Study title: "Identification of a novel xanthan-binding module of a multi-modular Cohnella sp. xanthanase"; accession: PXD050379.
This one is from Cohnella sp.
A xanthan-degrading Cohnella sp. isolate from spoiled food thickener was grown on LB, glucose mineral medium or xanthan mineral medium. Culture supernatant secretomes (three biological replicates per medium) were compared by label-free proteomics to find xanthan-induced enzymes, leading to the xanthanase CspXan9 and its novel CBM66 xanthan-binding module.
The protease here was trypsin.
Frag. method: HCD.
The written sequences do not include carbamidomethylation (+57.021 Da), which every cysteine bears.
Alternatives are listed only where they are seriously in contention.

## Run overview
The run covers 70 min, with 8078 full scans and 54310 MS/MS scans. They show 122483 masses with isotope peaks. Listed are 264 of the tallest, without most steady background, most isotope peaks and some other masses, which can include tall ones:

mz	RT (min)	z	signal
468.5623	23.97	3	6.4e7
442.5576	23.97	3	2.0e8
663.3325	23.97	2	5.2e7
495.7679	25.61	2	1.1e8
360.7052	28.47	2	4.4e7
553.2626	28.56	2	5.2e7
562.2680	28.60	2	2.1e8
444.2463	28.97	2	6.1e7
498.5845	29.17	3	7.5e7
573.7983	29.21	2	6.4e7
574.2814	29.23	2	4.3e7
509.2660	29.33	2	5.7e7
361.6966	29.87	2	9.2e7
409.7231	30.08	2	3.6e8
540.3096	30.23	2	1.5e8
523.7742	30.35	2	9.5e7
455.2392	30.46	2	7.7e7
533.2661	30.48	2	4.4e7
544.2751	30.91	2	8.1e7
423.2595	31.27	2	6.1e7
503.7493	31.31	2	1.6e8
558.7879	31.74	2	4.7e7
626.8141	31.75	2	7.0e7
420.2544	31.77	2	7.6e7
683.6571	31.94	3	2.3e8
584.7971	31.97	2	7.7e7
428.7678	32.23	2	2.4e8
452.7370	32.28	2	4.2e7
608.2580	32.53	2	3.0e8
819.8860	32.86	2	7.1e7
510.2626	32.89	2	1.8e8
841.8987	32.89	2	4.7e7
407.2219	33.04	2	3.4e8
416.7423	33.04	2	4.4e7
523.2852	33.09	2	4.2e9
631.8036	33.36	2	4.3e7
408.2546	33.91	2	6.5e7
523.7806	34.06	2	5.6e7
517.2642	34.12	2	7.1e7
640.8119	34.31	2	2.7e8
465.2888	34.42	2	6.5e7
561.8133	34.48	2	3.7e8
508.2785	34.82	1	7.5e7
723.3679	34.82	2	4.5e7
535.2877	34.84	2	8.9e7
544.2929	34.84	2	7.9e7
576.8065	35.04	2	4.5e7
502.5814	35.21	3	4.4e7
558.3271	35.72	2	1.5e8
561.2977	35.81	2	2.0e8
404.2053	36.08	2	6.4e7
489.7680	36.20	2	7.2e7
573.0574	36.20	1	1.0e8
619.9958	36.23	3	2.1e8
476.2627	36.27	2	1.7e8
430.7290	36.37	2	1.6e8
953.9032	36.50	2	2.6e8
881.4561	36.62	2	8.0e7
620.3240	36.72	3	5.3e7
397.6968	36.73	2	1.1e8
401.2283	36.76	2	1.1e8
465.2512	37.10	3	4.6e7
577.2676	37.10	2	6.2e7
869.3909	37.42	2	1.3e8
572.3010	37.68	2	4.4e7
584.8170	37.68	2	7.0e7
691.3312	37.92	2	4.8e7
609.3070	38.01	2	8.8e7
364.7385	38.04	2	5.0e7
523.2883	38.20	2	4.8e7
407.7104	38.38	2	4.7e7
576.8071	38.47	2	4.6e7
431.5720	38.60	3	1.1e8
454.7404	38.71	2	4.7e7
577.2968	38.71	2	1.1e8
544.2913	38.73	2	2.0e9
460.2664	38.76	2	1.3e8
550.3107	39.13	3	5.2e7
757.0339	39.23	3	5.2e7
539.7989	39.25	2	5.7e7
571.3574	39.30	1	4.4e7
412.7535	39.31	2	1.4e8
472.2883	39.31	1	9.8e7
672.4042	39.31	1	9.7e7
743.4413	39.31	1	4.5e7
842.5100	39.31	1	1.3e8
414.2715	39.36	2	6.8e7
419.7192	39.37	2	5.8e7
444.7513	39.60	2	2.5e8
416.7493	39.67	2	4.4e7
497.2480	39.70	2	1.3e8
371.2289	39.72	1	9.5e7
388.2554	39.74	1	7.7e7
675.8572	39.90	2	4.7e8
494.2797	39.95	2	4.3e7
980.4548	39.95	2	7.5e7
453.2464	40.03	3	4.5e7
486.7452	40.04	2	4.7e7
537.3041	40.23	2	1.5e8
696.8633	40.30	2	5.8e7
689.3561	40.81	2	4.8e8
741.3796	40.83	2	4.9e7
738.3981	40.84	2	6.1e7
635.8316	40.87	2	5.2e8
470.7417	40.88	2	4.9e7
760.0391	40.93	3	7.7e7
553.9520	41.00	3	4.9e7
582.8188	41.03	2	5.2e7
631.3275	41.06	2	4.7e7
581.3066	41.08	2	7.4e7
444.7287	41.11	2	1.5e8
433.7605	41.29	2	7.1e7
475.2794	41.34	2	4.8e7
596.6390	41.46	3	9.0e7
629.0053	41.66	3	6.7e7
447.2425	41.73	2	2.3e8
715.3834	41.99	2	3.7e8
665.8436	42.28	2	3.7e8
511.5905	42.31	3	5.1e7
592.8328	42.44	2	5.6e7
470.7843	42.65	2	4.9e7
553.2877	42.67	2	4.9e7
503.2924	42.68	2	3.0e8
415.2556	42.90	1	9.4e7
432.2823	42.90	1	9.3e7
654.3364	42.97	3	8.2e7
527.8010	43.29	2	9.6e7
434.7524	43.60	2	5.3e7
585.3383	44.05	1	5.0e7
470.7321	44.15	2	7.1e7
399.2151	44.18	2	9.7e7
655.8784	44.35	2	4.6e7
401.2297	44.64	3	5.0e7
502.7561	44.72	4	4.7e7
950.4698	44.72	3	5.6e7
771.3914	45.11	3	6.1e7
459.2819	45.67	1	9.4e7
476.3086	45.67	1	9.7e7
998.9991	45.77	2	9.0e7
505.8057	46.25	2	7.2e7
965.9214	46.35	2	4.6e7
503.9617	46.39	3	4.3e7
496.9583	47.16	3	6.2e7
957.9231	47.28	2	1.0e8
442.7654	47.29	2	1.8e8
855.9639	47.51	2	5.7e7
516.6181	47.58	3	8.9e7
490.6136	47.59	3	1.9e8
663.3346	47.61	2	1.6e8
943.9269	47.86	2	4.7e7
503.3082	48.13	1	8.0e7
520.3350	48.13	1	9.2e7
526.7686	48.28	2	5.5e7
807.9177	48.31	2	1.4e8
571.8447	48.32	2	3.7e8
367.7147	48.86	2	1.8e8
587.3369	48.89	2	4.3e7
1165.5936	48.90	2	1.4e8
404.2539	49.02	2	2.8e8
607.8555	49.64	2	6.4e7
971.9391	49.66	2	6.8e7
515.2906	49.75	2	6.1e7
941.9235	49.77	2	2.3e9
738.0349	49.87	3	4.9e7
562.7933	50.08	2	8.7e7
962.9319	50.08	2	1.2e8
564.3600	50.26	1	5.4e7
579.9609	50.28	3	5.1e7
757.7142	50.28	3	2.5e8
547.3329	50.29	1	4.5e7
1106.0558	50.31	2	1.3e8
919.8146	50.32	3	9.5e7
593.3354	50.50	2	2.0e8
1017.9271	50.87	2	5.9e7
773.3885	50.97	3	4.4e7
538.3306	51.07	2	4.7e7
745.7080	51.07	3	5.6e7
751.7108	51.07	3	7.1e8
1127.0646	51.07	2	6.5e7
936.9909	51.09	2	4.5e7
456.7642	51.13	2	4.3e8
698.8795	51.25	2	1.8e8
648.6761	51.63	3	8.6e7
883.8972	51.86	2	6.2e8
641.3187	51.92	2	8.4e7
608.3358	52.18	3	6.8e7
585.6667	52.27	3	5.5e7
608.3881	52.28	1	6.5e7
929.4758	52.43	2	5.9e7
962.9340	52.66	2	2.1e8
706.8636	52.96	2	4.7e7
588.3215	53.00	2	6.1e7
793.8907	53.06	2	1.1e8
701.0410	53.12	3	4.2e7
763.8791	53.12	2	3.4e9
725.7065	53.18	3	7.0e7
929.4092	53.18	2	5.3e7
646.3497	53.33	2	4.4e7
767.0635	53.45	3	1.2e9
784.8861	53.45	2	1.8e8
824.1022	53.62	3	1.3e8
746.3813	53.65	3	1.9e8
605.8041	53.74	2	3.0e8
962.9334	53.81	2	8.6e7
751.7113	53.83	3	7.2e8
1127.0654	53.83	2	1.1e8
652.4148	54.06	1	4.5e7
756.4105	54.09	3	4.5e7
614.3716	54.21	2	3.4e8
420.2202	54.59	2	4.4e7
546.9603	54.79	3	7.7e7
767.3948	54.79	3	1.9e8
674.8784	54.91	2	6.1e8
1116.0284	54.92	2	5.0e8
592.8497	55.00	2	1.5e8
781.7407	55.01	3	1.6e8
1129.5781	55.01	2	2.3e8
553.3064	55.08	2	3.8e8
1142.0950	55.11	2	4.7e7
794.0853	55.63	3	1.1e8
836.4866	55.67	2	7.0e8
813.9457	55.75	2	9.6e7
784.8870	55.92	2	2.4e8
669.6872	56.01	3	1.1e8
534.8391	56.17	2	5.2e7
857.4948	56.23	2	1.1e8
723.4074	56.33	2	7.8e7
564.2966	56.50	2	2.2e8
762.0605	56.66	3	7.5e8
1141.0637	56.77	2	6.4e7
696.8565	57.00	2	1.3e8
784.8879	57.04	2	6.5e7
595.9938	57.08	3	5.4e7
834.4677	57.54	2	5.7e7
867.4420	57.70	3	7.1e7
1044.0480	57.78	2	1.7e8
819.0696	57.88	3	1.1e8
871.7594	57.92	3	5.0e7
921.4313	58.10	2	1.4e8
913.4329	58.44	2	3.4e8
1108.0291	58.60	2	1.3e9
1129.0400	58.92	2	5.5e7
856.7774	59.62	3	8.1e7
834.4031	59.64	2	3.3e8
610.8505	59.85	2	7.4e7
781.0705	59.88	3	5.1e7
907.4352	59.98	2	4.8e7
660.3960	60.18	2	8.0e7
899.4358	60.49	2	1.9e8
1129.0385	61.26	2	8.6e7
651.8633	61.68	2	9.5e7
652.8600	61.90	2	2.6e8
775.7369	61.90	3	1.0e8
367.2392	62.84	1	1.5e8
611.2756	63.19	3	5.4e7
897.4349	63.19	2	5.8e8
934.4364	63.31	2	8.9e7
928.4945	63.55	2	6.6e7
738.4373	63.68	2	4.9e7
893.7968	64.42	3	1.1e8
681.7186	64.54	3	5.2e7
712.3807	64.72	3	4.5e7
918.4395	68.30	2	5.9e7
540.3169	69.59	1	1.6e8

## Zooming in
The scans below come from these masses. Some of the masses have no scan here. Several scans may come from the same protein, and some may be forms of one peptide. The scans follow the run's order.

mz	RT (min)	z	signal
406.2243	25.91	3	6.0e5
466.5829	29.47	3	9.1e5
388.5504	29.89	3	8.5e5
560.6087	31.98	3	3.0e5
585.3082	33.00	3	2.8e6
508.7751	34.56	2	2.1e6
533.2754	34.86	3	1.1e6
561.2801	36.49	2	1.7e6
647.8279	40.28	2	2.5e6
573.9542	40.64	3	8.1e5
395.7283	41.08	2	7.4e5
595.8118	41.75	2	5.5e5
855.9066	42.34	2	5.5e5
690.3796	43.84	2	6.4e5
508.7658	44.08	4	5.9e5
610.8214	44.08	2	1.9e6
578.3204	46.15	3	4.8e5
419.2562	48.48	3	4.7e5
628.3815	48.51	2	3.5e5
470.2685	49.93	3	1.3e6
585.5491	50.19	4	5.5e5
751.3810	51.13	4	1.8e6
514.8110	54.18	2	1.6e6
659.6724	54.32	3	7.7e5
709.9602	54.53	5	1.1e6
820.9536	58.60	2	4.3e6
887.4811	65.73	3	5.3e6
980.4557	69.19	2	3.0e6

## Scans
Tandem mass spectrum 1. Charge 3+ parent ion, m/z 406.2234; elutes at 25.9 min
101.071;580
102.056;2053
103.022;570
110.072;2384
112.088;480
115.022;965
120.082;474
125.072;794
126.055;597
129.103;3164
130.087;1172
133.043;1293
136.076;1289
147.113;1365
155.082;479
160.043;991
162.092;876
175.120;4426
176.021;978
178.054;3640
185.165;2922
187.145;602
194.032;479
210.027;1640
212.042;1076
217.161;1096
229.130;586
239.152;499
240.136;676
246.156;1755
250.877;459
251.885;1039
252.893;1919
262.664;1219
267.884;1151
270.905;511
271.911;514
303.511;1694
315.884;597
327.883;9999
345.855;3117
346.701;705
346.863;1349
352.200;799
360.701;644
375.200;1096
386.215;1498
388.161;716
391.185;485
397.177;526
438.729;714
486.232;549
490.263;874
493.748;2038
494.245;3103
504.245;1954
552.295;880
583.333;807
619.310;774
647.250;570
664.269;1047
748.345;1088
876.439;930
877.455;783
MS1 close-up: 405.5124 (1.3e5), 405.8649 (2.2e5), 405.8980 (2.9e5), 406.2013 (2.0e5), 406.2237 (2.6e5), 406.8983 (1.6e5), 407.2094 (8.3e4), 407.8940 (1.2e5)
Matched peaks:
y1: 175.120
y4: 490.263
y5: 619.310
y6: 748.345
y7: 876.439
y7^2: 438.729
y9^2: 552.295
y8-H2O^2: 493.748
y8-NH3^2: 494.245
a2: 185.165
imm Q: 101.071
imm E: 102.056
imm R-NH3: 112.088
Possible peptides:
* LVQKEESLDR, 99%
Source protein: Ribonuclease Y (rny, A0ABT6TII5, Cohnella hashimotonis)

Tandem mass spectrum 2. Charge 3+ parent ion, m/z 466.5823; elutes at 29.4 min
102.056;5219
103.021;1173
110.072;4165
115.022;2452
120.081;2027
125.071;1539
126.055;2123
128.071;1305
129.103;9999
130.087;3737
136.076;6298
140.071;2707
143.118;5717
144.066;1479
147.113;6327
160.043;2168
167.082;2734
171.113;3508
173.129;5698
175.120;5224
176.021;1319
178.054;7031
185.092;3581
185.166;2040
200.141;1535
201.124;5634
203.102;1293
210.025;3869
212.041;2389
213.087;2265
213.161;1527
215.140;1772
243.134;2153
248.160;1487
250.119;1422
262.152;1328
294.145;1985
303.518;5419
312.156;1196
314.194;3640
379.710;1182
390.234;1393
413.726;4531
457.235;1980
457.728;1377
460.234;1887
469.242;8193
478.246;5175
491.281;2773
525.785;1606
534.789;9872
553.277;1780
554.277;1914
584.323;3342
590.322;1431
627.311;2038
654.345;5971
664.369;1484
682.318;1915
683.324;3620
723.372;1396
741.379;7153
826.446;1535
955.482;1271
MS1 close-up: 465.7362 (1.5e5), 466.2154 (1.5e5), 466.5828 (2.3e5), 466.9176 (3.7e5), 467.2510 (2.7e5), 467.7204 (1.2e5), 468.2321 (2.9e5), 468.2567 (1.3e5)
Matched peaks:
y1: 147.113
y5: 627.311
y7: 826.446
y7^2: 413.726
y8: 955.482
y8^2: 478.246
y9^2: 534.789
y10^2: 584.323
y1-H2O: 129.103
y1-NH3: 130.087
y8-H2O^2: 469.242
y9-H2O^2: 525.785
b2-H2O: 213.087
b3-H2O: 312.156
a1: 102.056
a2: 203.102
imm H: 110.072
Possible peptides:
* ETVLEAKDEVHK, 99%
Source protein: Ribonuclease Y (rny, A0ABT6TII5, Cohnella hashimotonis)

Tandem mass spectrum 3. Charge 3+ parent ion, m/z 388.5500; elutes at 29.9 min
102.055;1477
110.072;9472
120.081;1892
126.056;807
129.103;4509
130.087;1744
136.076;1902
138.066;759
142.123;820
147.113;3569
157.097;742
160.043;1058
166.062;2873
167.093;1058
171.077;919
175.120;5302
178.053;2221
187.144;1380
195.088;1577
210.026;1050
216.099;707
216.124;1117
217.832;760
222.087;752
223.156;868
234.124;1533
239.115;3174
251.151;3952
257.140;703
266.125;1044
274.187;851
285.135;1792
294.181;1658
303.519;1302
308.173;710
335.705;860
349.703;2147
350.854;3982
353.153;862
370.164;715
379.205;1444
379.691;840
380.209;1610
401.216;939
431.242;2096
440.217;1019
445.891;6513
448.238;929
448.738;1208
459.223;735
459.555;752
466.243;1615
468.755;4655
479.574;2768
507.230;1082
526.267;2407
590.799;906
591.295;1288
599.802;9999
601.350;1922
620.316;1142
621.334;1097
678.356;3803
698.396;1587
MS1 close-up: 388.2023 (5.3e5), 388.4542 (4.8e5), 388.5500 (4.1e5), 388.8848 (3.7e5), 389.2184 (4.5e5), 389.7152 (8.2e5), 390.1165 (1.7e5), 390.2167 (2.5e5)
Matched peaks:
y1: 147.113
y2: 294.181
y3: 431.242
y3^2: 216.124
y5: 601.350
y6: 698.396
y6^2: 349.703
y9^3: 350.854
b2: 251.151
b3: 379.205
b4: 466.243
b6: 620.316
y1-H2O: 129.103
y1-NH3: 130.087
y8-NH3^2: 448.738
a2: 223.156
internal-GIH: 308.173
imm H: 110.072
imm F: 120.081
Possible peptides:
* IHQSPGIHFK, 99%
Source protein: Protein HflC (KB449_28490, A0ABT6TSJ6, Cohnella hashimotonis)

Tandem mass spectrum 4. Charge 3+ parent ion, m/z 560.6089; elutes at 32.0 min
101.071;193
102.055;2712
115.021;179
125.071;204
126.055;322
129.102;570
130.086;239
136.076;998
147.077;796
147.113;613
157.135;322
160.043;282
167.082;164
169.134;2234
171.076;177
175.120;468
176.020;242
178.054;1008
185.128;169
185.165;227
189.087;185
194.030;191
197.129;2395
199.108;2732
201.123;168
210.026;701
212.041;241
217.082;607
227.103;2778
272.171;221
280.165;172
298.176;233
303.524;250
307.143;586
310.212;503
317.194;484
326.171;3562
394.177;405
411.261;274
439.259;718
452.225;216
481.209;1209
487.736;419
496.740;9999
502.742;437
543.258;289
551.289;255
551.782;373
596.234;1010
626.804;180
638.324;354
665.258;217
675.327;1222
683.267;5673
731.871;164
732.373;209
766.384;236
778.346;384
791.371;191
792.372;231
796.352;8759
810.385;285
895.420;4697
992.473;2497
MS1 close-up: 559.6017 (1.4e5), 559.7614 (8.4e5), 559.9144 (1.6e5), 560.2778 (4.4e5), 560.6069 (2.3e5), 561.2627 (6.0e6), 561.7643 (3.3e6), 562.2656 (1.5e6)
Matched peaks:
y1: 175.120
y3: 452.225
y4: 551.289
y5: 638.324
y6: 766.384
y10^2: 626.804
y11^2: 675.327
y12^2: 731.871
b2: 217.082
b8-H2O: 895.420
a2: 189.087
imm Q: 101.071
imm E: 102.055
imm Y: 136.076
y12^2 isotope: 732.373
Possible peptides:
* TDLPDENKQSVYNR as its M+1 isotope, 90%
Source protein: Protein HflC (KB449_28490, A0ABT6TSJ6, Cohnella hashimotonis)

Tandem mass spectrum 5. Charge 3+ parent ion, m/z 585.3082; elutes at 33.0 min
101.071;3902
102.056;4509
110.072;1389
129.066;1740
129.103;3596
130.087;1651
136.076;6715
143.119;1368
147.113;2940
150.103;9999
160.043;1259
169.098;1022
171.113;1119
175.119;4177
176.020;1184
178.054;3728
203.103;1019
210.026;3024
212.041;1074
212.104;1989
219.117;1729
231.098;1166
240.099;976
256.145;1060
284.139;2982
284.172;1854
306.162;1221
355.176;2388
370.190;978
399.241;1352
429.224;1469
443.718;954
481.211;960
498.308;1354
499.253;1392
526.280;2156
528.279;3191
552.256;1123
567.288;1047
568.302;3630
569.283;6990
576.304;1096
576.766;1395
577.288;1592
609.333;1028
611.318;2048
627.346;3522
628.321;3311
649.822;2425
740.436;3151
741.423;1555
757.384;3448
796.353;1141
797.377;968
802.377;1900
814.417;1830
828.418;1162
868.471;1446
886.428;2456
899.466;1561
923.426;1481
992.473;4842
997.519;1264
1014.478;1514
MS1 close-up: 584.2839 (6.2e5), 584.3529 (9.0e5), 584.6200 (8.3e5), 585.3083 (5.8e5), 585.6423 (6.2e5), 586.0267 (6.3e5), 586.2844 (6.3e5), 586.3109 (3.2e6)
Matched peaks:
y1: 147.113
y2: 284.172
y4: 498.308
y5: 627.346
y6: 740.436
b3: 399.241
b4: 528.279
b6: 757.384
b7: 886.428
b7^2: 443.718
b8: 1014.478
y1-H2O: 129.103
y1-NH3: 130.087
y5-H2O: 609.333
b5-H2O: 611.318
b5-H2O^2: 306.162
b6-H2O^2: 370.190
internal-QEQI: 499.253
imm Q: 101.071
imm E: 102.056
imm H: 110.072
Possible peptides:
* RIEETQEQIETLHK, 99%
Source protein: Ribonuclease Y (rny, A0ABT6TII5, Cohnella hashimotonis)

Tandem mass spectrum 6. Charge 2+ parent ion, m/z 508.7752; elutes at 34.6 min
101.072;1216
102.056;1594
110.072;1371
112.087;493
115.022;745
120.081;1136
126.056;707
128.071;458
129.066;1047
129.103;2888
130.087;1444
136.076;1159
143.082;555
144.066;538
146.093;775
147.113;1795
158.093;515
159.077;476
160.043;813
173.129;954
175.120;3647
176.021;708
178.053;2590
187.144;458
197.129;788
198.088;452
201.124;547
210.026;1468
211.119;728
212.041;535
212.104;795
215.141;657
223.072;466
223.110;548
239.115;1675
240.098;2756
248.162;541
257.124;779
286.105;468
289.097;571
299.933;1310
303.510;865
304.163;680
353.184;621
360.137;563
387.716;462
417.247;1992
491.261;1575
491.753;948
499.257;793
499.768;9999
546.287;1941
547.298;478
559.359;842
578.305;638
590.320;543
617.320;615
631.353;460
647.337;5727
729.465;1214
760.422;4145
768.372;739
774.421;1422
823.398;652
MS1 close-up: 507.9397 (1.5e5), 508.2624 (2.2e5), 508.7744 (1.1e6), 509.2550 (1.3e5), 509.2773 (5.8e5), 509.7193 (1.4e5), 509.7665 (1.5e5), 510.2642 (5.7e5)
Matched peaks:
y1: 175.120
y2: 304.163
y3: 417.247
y4: 546.287
y5: 647.337
y6: 760.422
b2: 257.124
y1-NH3: 158.093
b2-H2O: 239.115
b2-NH3: 240.098
b3-NH3: 353.184
a1: 101.072
precursor-H2O^2: 499.768
internal-IT-CO: 187.144
internal-IT-H2O: 197.129
internal-IT: 215.141
imm E: 102.056
imm R-NH3: 112.087
Possible peptides:
* QQITELER, 99%
Source protein: Ribonuclease Y (rny, A0ABT6TII5, Cohnella hashimotonis)

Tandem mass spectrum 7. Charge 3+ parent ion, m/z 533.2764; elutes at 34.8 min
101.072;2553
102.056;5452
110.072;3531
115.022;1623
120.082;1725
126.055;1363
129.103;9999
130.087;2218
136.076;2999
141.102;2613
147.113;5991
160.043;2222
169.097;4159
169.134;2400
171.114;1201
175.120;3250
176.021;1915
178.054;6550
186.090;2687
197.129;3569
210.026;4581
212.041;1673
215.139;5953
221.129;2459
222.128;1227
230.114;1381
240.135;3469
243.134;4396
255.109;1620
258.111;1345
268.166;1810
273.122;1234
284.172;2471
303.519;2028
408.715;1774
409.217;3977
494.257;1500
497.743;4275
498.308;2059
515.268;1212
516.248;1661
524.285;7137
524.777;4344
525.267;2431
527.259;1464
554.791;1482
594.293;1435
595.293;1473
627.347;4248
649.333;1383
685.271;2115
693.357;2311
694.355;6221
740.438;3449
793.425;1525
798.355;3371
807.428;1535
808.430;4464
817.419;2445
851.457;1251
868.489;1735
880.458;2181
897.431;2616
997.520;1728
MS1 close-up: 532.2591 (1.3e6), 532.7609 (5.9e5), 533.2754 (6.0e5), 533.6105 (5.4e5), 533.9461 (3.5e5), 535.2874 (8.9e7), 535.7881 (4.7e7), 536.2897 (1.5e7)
Against scan 5, this peptide measures about 156.10 Da lighter. The peaks in common include that scan's y1, y2, y4, y5 and y6.
Matched peaks:
y1: 147.113
y2: 284.172
y4: 498.308
y5: 627.347
y6: 740.438
y7: 868.489
b2: 243.134
y1-H2O: 129.103
y1-NH3: 130.087
y7-NH3: 851.457
y9-NH3^2: 554.791
a2: 215.139
imm Q: 101.072
imm E: 102.056
imm H: 110.072
Possible peptides:
* IEETQEQIETLHK, 99%
Source protein: Ribonuclease Y (rny, A0ABT6TII5, Cohnella hashimotonis)

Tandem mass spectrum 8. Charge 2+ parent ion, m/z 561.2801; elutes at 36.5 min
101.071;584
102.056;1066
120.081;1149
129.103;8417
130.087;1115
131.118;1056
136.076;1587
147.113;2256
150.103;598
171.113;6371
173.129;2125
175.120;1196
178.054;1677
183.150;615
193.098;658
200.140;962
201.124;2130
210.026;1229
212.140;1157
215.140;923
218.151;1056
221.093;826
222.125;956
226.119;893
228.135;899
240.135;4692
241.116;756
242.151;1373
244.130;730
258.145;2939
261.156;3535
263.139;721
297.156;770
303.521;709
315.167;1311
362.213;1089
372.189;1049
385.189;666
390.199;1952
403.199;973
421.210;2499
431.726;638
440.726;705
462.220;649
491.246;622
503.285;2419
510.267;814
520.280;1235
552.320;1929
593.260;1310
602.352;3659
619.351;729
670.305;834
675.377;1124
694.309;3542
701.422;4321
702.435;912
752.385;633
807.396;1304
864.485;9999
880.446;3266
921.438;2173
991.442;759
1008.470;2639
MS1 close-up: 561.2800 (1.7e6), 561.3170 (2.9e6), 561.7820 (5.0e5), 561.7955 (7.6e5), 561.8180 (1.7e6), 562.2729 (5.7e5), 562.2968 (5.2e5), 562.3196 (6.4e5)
Matched peaks:
y1: 147.113
y2: 218.151
y4: 462.220
y5: 593.260
y6: 694.309
y7: 807.396
y8: 921.438
y9: 1008.470
b2: 201.124
b3: 315.167
y1-H2O: 129.103
y1-NH3: 130.087
y2-H2O: 200.140
y9-NH3: 991.442
b3-H2O: 297.156
a2: 173.129
imm E: 102.056
Possible peptides:
* ISNLTMEDAK, 99%
Source protein: Ribonuclease Y (rny, A0ABT6TII5, Cohnella hashimotonis)

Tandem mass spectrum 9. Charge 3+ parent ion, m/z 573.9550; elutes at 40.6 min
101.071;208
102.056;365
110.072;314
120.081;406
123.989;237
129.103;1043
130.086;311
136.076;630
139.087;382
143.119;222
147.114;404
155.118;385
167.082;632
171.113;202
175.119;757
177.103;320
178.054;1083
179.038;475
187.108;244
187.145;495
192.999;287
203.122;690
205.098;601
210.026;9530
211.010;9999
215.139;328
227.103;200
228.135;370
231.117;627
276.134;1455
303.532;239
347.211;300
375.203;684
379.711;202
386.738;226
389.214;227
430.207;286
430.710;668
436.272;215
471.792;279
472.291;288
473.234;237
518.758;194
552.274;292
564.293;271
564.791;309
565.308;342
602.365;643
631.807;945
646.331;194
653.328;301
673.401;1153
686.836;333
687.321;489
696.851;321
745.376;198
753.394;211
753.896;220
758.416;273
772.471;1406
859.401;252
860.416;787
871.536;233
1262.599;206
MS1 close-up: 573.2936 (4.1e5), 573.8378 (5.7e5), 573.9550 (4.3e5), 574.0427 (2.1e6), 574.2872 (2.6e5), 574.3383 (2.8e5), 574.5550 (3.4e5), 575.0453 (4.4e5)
Matched peaks:
y1: 175.119
y9^2: 518.758
y11: 1262.599
y11^2: 631.807
y13^2: 745.376
b2: 231.117
y12-H2O^2: 686.836
y12-NH3^2: 687.321
a2: 203.122
imm Q: 101.071
imm E: 102.056
imm F: 120.081
Possible peptides:
* VMVQPEKVDDGEAFR, 90%
Source protein: Ribonuclease Y (rny, A0ABT6TII5, Cohnella hashimotonis)
Further peaks fit a co-eluting peptide: GFAVVAGEIRK [z=2] - y1 147.114, b2 205.098, b3 276.134, b4 375.203, y5 602.365, y6 673.401, y7 772.471, y8 871.536

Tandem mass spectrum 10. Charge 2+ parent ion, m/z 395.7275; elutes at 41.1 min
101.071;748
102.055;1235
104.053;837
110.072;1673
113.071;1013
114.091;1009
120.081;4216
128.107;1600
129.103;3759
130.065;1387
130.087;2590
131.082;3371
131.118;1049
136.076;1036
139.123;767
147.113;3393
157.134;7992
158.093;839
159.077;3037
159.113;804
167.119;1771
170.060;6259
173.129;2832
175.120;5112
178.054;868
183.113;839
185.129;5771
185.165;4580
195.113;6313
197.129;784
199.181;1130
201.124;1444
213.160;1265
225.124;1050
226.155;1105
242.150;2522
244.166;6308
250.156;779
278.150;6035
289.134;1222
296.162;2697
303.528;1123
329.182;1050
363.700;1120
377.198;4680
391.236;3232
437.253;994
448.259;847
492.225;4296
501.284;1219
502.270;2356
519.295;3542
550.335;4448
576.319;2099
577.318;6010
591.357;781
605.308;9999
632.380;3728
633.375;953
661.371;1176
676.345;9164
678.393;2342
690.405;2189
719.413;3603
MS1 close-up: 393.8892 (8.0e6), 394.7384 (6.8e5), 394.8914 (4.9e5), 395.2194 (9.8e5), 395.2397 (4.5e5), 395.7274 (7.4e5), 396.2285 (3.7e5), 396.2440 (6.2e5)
Matched peaks:
y1: 147.113
y2: 244.166
y3: 391.236
y4: 519.295
y5: 632.380
y6: 719.413
b2: 159.077
y1-H2O: 129.103
y1-NH3: 130.087
y2-H2O: 226.155
y4-H2O: 501.284
y4-NH3: 502.270
a2: 131.082
internal-SIQ: 329.182
imm Q: 101.071
imm F: 120.081
Possible peptides:
* ASIQFPK, 98%
Source protein: Beta-glucosidase (KB449_19710, A0ABT6TK43, Cohnella hashimotonis)

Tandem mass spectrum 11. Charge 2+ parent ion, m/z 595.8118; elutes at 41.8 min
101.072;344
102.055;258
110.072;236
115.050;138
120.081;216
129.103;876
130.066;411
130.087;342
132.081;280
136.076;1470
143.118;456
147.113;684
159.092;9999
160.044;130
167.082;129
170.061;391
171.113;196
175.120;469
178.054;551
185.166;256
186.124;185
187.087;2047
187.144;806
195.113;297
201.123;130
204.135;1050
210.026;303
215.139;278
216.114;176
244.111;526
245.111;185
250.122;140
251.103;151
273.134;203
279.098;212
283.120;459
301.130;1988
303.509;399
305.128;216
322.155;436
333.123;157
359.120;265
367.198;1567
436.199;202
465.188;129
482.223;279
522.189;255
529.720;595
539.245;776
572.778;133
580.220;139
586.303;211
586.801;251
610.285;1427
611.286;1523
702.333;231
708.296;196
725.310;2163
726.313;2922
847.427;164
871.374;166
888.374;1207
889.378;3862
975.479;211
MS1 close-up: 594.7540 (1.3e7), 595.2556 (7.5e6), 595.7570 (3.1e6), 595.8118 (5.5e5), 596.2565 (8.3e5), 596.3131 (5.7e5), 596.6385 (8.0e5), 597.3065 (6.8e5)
Matched peaks:
y1: 147.113
y7: 847.427
y8: 975.479
b2: 215.139
y1-H2O: 129.103
y1-NH3: 130.087
a2: 187.144
precursor-H2O^2: 586.303
precursor-NH3^2: 586.801
imm Q: 101.072
imm F: 120.081
imm Y: 136.076
Possible peptides:
* TLQSYTTTFK as its M+1 isotope, 30%
Source protein: Protein HflC (KB449_28490, A0ABT6TSJ6, Cohnella hashimotonis), if the peptide is right

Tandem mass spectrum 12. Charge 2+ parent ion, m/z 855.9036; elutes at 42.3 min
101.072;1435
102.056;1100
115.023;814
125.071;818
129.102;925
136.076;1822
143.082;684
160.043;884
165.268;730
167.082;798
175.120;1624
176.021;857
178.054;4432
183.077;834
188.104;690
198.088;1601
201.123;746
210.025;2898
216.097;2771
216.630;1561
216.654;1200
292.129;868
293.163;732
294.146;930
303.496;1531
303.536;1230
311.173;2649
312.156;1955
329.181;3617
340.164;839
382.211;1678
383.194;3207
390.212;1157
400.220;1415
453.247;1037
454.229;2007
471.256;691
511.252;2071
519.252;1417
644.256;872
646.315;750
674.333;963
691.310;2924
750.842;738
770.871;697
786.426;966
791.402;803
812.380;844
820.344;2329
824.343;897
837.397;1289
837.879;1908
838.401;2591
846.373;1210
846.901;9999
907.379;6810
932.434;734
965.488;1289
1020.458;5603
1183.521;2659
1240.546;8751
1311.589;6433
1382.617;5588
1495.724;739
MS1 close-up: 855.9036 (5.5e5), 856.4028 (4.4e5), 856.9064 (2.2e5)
Matched peaks:
y1: 175.120
y3: 390.212
y4: 519.252
y6: 691.310
y7: 820.344
y8: 907.379
y9: 1020.458
y10: 1183.521
y11: 1240.546
y12: 1311.589
y13: 1382.617
y14: 1495.724
b2: 216.097
b3: 329.181
b4: 400.220
b5: 471.256
b2-H2O: 198.088
b3-H2O: 311.173
b3-NH3: 312.156
b4-H2O: 382.211
b4-NH3: 383.194
b5-H2O: 453.247
b5-NH3: 454.229
b6-NH3: 511.252
b8-H2O: 786.426
a1: 101.072
a2: 188.104
precursor-H2O^2: 846.901
internal-AA: 143.082
internal-SI: 201.123
internal-AGY: 292.129
imm E: 102.056
imm Y: 136.076
Possible peptides:
* QSIAAGYLSEGDEQSR, 99%
Source protein: Protein HflC (KB449_28490, A0ABT6TSJ6, Cohnella hashimotonis)

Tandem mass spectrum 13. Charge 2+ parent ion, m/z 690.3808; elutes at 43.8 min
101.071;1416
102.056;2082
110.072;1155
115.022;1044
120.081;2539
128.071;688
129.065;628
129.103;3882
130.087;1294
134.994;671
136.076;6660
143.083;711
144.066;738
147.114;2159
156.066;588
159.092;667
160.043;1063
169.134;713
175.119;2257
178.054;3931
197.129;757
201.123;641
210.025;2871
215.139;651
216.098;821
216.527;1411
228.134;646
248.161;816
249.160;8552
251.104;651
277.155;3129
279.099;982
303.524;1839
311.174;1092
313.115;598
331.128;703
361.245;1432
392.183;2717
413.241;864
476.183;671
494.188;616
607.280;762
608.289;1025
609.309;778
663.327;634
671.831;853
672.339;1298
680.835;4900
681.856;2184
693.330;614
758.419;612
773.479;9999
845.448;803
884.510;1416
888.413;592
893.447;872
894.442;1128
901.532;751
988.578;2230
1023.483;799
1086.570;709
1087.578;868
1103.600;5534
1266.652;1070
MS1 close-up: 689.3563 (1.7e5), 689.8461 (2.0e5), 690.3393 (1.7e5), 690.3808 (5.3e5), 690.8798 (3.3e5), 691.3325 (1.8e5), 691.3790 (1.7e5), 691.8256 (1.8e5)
Matched peaks:
y1: 147.114
y2: 248.161
y3: 361.245
y7: 773.479
y8: 901.532
y9: 988.578
y10: 1103.600
y11: 1266.652
b2: 277.155
b3: 392.183
b5: 607.280
y1-H2O: 129.103
y1-NH3: 130.087
y8-NH3: 884.510
y10-NH3: 1086.570
b8-H2O: 888.413
a2: 249.160
precursor-NH3^2: 681.856
internal-TI-H2O: 197.129
internal-TI: 215.139
internal-SQ: 216.098
internal-YD-CO: 251.104
internal-YD: 279.099
internal-DSQ-H2O: 313.115
internal-DSQ: 331.128
internal-PTTI: 413.241
internal-YDSQ: 494.188
imm Q: 101.071
imm Y: 136.076
y10-NH3 isotope: 1087.578
Possible peptides:
* IYDSQPTTILTK, 99%
Source protein: Protein HflC (KB449_28490, A0ABT6TSJ6, Cohnella hashimotonis)

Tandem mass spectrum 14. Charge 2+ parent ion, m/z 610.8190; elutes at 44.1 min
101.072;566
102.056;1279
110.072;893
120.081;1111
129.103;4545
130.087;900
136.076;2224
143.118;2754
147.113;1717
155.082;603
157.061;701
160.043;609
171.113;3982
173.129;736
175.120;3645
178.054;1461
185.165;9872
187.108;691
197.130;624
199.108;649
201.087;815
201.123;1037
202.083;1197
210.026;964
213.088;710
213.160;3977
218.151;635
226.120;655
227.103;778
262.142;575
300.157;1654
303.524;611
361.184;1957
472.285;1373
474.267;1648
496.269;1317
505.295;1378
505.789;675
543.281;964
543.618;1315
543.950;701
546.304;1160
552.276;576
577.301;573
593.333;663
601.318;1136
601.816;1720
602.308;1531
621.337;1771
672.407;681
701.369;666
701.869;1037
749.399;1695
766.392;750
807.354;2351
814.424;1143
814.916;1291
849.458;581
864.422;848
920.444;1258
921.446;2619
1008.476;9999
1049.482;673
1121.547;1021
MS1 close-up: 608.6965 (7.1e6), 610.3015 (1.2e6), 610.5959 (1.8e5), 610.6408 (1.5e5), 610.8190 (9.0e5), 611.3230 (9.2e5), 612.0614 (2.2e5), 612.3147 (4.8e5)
Matched peaks:
y1: 175.120
y3: 361.184
y4: 474.267
y5: 621.337
y6: 749.399
y7: 864.422
y8: 921.446
y9: 1008.476
b2: 213.160
y10-H2O^2: 552.276
a2: 185.165
precursor-H2O^2: 601.816
precursor-NH3^2: 602.308
internal-LS-CO: 173.129
internal-LS: 201.123
imm Q: 101.072
imm F: 120.081
Possible peptides:
* VLSGDQFIADR, 99%
Source protein: adenosylhomocysteine nucleosidase (DFP98_103111, A0A3D9KIC8, Cohnella phaseoli)
Further peaks fit a co-eluting peptide: VAELDDDLMAK [z=2] - y1 147.113, b2 171.113, y2 218.151, b3 300.157, y5 577.301, y7 807.354, y8 920.444, y9 1049.482

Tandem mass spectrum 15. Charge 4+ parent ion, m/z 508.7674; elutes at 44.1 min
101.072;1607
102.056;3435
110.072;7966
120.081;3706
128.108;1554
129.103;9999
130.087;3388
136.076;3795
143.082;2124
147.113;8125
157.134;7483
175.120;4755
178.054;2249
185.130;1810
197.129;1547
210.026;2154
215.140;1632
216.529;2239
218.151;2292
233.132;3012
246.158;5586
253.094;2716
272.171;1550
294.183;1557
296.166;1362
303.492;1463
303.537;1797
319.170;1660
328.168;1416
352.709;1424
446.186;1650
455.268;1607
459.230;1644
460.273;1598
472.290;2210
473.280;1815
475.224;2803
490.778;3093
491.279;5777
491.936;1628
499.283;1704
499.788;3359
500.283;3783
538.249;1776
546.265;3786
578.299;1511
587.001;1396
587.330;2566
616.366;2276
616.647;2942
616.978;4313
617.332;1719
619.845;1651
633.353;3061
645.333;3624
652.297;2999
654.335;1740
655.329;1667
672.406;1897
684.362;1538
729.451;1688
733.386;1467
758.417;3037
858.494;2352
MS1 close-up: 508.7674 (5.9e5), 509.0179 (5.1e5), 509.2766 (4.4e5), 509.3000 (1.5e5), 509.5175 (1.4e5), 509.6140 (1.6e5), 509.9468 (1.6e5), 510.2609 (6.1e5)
Matched peaks:
y1: 147.113
y2: 218.151
y4: 460.273
y6: 616.366
y7: 729.451
y8: 858.494
y12^2: 619.845
y13^2: 684.362
y16^3: 578.299
y17^3: 616.647
y18^3: 654.335
b2: 185.130
b10^2: 538.249
b12^2: 652.297
y1-H2O: 129.103
y1-NH3: 130.087
a2: 157.134
imm E: 102.056
imm H: 110.072
y17^3 isotope: 616.978
Possible peptides:
* ALDHEVEGSHVEIGVELAK, 99%
Source protein: Ribonuclease Y (rny, A0ABT6TII5, Cohnella hashimotonis)

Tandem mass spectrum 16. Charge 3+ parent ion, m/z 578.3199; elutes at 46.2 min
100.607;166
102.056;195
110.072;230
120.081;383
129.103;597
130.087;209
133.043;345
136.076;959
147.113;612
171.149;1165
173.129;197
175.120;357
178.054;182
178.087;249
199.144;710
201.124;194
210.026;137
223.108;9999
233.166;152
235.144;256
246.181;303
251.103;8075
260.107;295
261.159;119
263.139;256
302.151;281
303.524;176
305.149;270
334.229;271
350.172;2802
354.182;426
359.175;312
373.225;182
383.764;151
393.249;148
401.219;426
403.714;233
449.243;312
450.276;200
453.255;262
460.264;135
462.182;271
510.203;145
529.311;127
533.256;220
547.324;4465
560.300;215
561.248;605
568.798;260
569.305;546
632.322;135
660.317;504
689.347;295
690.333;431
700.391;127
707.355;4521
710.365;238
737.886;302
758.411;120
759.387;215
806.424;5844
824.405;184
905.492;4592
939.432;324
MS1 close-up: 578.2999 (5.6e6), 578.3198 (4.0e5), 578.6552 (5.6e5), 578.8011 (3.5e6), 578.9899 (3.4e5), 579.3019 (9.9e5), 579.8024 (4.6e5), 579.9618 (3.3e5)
Matched peaks:
y1: 175.120
y3: 460.264
y5: 710.365
y6: 824.405
y7: 939.432
b4^2: 235.144
imm Y: 136.076
Possible peptides:
* DKKPIIVDNYSVWR, 90%
Source protein: Protein HflC (KB449_28490, A0ABT6TSJ6, Cohnella hashimotonis)

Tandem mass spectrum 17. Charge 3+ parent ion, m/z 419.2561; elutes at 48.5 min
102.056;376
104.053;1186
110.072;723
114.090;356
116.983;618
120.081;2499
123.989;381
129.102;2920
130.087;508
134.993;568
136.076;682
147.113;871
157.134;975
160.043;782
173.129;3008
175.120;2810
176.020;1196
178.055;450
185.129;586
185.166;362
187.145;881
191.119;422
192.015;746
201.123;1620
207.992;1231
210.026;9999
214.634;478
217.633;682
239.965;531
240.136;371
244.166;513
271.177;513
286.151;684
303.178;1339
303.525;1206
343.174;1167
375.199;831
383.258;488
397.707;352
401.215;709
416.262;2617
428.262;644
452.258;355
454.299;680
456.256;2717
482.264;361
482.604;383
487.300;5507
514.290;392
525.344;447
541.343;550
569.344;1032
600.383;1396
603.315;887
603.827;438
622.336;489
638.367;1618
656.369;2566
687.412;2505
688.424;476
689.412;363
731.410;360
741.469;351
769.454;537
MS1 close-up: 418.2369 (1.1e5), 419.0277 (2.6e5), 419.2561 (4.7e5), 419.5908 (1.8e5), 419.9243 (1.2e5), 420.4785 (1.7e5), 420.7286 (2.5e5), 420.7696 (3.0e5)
Matched peaks:
y1: 175.120
y2: 303.178
y3: 416.262
y4: 487.300
y5: 600.383
y6: 687.412
b3: 343.174
b4: 456.256
b5: 569.344
b6: 656.369
b7: 769.454
y2-NH3: 286.151
b6-H2O: 638.367
a4: 428.262
a5: 541.343
Possible peptides:
* ARDIISLAIQR, 99%
Source protein: Ribonuclease Y (rny, A0ABT6TII5, Cohnella hashimotonis)

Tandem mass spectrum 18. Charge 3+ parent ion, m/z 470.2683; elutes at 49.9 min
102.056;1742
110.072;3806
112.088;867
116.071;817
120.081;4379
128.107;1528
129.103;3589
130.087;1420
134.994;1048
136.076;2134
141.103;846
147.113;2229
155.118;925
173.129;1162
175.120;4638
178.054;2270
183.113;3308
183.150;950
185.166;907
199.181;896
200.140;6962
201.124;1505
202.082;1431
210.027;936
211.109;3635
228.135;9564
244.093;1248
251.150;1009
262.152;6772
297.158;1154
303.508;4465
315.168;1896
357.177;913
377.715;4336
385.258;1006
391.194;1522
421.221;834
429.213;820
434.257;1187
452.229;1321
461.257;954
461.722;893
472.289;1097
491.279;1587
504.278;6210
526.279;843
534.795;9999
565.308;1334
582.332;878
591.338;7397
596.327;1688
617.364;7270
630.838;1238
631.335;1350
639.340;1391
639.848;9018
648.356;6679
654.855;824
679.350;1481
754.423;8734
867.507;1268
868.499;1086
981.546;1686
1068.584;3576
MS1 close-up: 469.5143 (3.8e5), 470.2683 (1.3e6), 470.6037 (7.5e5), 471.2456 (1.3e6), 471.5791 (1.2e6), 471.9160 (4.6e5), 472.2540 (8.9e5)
Matched peaks:
y1: 175.120
y2: 262.152
y3: 391.194
y4: 504.278
y5: 617.364
y6: 754.423
y6^2: 377.715
y7: 867.507
y7^2: 434.257
y8: 981.546
y8^2: 491.279
y9: 1068.584
y9^2: 534.795
y10^2: 591.338
y11^2: 648.356
b2: 228.135
y9-NH3^2: 526.279
y10-H2O^2: 582.332
y11-NH3^2: 639.848
b2-NH3: 211.109
a2: 200.140
internal-LS-CO: 173.129
internal-LS-H2O: 183.113
internal-LS: 201.124
internal-SN: 202.082
internal-LH: 251.150
internal-NLS-H2O: 297.158
internal-NLS: 315.168
internal-NLSN: 429.213
internal-SNLH: 452.229
imm E: 102.056
imm H: 110.072
imm R-NH3: 112.088
Possible peptides:
* INLSNLHIIESR, 99%
Source protein: Prephenate dehydrogenase (KB449_11045, A0ABT6TGR9, Cohnella hashimotonis)

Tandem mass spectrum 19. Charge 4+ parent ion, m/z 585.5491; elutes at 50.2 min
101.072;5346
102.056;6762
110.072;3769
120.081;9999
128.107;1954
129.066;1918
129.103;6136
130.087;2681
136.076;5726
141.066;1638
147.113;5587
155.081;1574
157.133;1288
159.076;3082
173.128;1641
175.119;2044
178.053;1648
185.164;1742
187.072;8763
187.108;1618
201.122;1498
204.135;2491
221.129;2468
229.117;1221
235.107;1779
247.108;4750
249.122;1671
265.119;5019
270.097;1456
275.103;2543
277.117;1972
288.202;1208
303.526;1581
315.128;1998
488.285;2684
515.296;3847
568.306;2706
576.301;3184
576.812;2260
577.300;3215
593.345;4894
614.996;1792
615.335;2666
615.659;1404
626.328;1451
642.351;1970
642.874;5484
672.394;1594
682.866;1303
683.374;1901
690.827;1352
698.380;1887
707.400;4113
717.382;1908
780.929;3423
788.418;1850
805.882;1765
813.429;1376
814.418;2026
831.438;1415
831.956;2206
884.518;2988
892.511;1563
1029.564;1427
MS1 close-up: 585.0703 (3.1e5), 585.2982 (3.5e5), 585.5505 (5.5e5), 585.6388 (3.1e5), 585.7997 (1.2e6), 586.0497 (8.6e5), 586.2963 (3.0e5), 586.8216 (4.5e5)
Matched peaks:
y1: 147.113
y8: 892.511
y9: 1029.564
y9^2: 515.296
y11^2: 593.345
y12^2: 642.874
y13^2: 707.400
y14^2: 780.929
y15^2: 831.438
y1-H2O: 129.103
y1-NH3: 130.087
y13-H2O^2: 698.380
b2-H2O: 275.103
a1: 102.056
a2: 265.119
internal-GEQ: 315.128
imm Q: 101.072
imm H: 110.072
imm F: 120.081
imm Y: 136.076
Possible peptides:
* EYGEQATFEVGVHGLHPDLIK, 90%
Source protein: Ribonuclease Y (rny, A0ABT6TII5, Cohnella hashimotonis)

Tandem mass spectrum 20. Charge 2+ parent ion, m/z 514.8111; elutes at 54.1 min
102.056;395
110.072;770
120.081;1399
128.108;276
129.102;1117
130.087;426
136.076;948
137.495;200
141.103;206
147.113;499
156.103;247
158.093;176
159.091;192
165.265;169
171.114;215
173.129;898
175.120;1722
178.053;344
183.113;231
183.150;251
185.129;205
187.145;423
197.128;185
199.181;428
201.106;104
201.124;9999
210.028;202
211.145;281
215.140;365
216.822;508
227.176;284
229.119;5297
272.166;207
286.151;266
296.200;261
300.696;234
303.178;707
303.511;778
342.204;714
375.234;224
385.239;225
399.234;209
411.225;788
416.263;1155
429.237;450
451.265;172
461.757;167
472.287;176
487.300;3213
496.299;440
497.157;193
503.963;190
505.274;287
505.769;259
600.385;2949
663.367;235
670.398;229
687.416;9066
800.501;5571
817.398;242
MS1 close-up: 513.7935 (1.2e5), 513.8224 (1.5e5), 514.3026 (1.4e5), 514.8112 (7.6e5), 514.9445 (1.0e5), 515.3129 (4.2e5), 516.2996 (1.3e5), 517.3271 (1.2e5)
Compared with scan 17, the neutral mass is about 227.14 Da lighter. Shared peaks include scan 17's y1, y2, y3, y4, y5 and y6. Shifted by that mass: scan 17's b4 to 229.119 (b2 here), b5 to 342.204 (b3 here), b6 to 429.237 (b4 here).
Matched peaks:
y1: 175.120
y2: 303.178
y3: 416.263
y4: 487.300
y5: 600.385
y5^2: 300.696
y6: 687.416
y7: 800.501
b2: 229.119
b3: 342.204
b4: 429.237
y1-NH3: 158.093
y2-NH3: 286.151
y3-NH3: 399.234
b4-H2O: 411.225
a2: 201.124
internal-LA: 185.129
internal-II-CO: 199.181
internal-II: 227.176
Possible peptides:
* DIISLAIQR, 99%
Source protein: Ribonuclease Y (rny, A0ABT6TII5, Cohnella hashimotonis)

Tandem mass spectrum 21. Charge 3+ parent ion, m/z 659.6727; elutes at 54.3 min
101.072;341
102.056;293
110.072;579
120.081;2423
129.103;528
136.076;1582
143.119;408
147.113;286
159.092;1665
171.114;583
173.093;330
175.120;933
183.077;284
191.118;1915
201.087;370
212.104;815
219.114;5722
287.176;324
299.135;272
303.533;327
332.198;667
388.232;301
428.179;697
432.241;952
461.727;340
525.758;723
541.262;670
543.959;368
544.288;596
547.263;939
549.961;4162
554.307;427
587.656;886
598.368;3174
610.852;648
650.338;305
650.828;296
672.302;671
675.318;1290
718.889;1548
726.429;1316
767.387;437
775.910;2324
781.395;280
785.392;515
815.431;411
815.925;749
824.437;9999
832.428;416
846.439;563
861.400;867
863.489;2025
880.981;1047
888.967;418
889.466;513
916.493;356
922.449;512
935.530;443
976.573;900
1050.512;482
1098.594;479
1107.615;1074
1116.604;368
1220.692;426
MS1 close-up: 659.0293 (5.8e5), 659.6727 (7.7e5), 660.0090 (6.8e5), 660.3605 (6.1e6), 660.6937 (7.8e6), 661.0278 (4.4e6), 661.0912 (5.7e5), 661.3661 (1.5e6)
Matched peaks:
y1: 175.120
y3: 432.241
y4: 547.263
y5: 675.318
y6: 861.400
y13^2: 832.428
y14^2: 888.967
b2: 201.087
b10: 1116.604
b2-H2O: 183.077
b6-NH3^2: 332.198
b9-H2O: 935.530
b10-H2O: 1098.594
a1: 102.056
a2: 173.093
imm Q: 101.072
imm Y: 136.076
imm W: 159.092
y14^2 isotope: 889.466
Possible peptides:
* EAILRPSVSYWQDAWR, 90%
Source protein: ABC transporter permease (KB449_21925, A0ABT6TM27, Cohnella hashimotonis)
Further peaks fit a co-eluting peptide: FALPNSEIMIHQPLGGVR [z=3] - b2 219.114, y4 388.232, y6 598.368, y7 726.429, y8 863.489, y9 976.573, y10 1107.615, y11 1220.692

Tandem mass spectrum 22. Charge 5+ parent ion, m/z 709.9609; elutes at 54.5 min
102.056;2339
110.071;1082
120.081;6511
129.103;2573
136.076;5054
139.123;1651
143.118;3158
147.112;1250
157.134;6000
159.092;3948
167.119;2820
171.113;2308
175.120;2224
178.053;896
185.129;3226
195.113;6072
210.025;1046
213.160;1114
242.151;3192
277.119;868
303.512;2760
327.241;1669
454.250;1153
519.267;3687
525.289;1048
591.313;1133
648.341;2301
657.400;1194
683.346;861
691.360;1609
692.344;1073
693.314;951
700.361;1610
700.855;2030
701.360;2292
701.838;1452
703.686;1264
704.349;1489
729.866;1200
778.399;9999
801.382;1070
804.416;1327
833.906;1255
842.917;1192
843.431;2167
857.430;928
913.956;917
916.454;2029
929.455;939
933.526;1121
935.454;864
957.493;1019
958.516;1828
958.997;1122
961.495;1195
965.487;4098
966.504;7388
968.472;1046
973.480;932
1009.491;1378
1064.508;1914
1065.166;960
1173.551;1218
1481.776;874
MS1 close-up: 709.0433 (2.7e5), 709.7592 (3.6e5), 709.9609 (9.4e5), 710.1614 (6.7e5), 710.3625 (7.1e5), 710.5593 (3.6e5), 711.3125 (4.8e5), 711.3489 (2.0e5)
Matched peaks:
y1: 175.120
y4: 454.250
y5: 525.289
y9: 965.487
y12^2: 648.341
y13^2: 729.866
y14^2: 778.399
y14^3: 519.267
y15^2: 842.917
y16^2: 916.454
y17^2: 1009.491
y24^3: 935.454
b2: 185.129
b3: 242.151
b16^2: 857.430
y15-H2O^2: 833.906
b2-H2O: 167.119
a2: 157.134
internal-LG-CO: 143.118
internal-LG: 171.113
internal-FE: 277.119
internal-PYTTK: 591.313
imm E: 102.056
imm H: 110.071
imm F: 120.081
imm Y: 136.076
imm W: 159.092
Possible peptides:
* ALGISGEIGTTHNLYWFEPYTTKPEDVAAAHR as its M+1 isotope, 85%
Source protein: Beta-glucosidase (KB449_19710, A0ABT6TK43, Cohnella hashimotonis)

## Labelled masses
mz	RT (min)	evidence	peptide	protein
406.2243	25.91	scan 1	LVQKEESLDR	rny
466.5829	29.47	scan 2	ETVLEAKDEVHK	rny
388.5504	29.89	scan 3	IHQSPGIHFK	Protein HflC (A0ABT6TSJ6)
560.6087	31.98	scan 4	TDLPDENKQSVYNR as its M+1 isotope	Protein HflC (A0ABT6TSJ6)
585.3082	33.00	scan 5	RIEETQEQIETLHK	rny
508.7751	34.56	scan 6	QQITELER	rny
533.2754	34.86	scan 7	IEETQEQIETLHK	rny
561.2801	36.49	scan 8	ISNLTMEDAK	rny
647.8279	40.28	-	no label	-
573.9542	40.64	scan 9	VMVQPEKVDDGEAFR	rny
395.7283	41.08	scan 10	ASIQFPK	Beta-glucosidase (A0ABT6TK43)
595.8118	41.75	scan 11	TLQSYTTTFK as its M+1 isotope (only a guess)	Protein HflC (A0ABT6TSJ6), if the peptide is right
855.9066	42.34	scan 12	QSIAAGYLSEGDEQSR	Protein HflC (A0ABT6TSJ6)
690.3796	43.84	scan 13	IYDSQPTTILTK	Protein HflC (A0ABT6TSJ6)
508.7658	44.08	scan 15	ALDHEVEGSHVEIGVELAK	rny
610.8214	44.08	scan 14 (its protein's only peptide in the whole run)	VLSGDQFIADR	adenosylhomocysteine nucleosidase (A0A3D9KIC8) (rests on one peptide)
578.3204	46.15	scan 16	DKKPIIVDNYSVWR	Protein HflC (A0ABT6TSJ6)
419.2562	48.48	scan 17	ARDIISLAIQR	rny
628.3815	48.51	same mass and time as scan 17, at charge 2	ARDIISLAIQR	rny
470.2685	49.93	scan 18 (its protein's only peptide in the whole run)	INLSNLHIIESR	Prephenate dehydrogenase (A0ABT6TGR9) (rests on one peptide)
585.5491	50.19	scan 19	EYGEQATFEVGVHGLHPDLIK	rny
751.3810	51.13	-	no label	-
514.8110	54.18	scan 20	DIISLAIQR	rny
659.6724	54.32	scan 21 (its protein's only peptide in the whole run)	EAILRPSVSYWQDAWR	ABC transporter permease (A0ABT6TM27) (rests on one peptide)
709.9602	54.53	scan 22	ALGISGEIGTTHNLYWFEPYTTKPEDVAAAHR as its M+1 isotope	Beta-glucosidase (A0ABT6TK43)
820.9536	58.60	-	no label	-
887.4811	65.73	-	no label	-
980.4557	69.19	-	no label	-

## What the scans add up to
- Scans 1, 2, 5, 6, 7, 8, 9, 15, 17, 19 and 20: 11 peptides of Ribonuclease Y (rny, A0ABT6TII5, Cohnella hashimotonis). These scans cover residues 57-68, 91-100, 118-149, 183-193, 294-314, 366-384 and 465-479 of its 513 residues.
- Scans 3, 4, 12, 13 and 16: 5 peptides of Protein HflC (KB449_28490, A0ABT6TSJ6, Cohnella hashimotonis). These scans cover residues 44-53, 69-94, 174-187 and 193-208 of its 290 residues. Scan 11 may belong here too.
- Scans 10 and 22: 2 peptides of Beta-glucosidase (KB449_19710, A0ABT6TK43, Cohnella hashimotonis). These scans cover residues 2-8 and 210-241 of its 448 residues.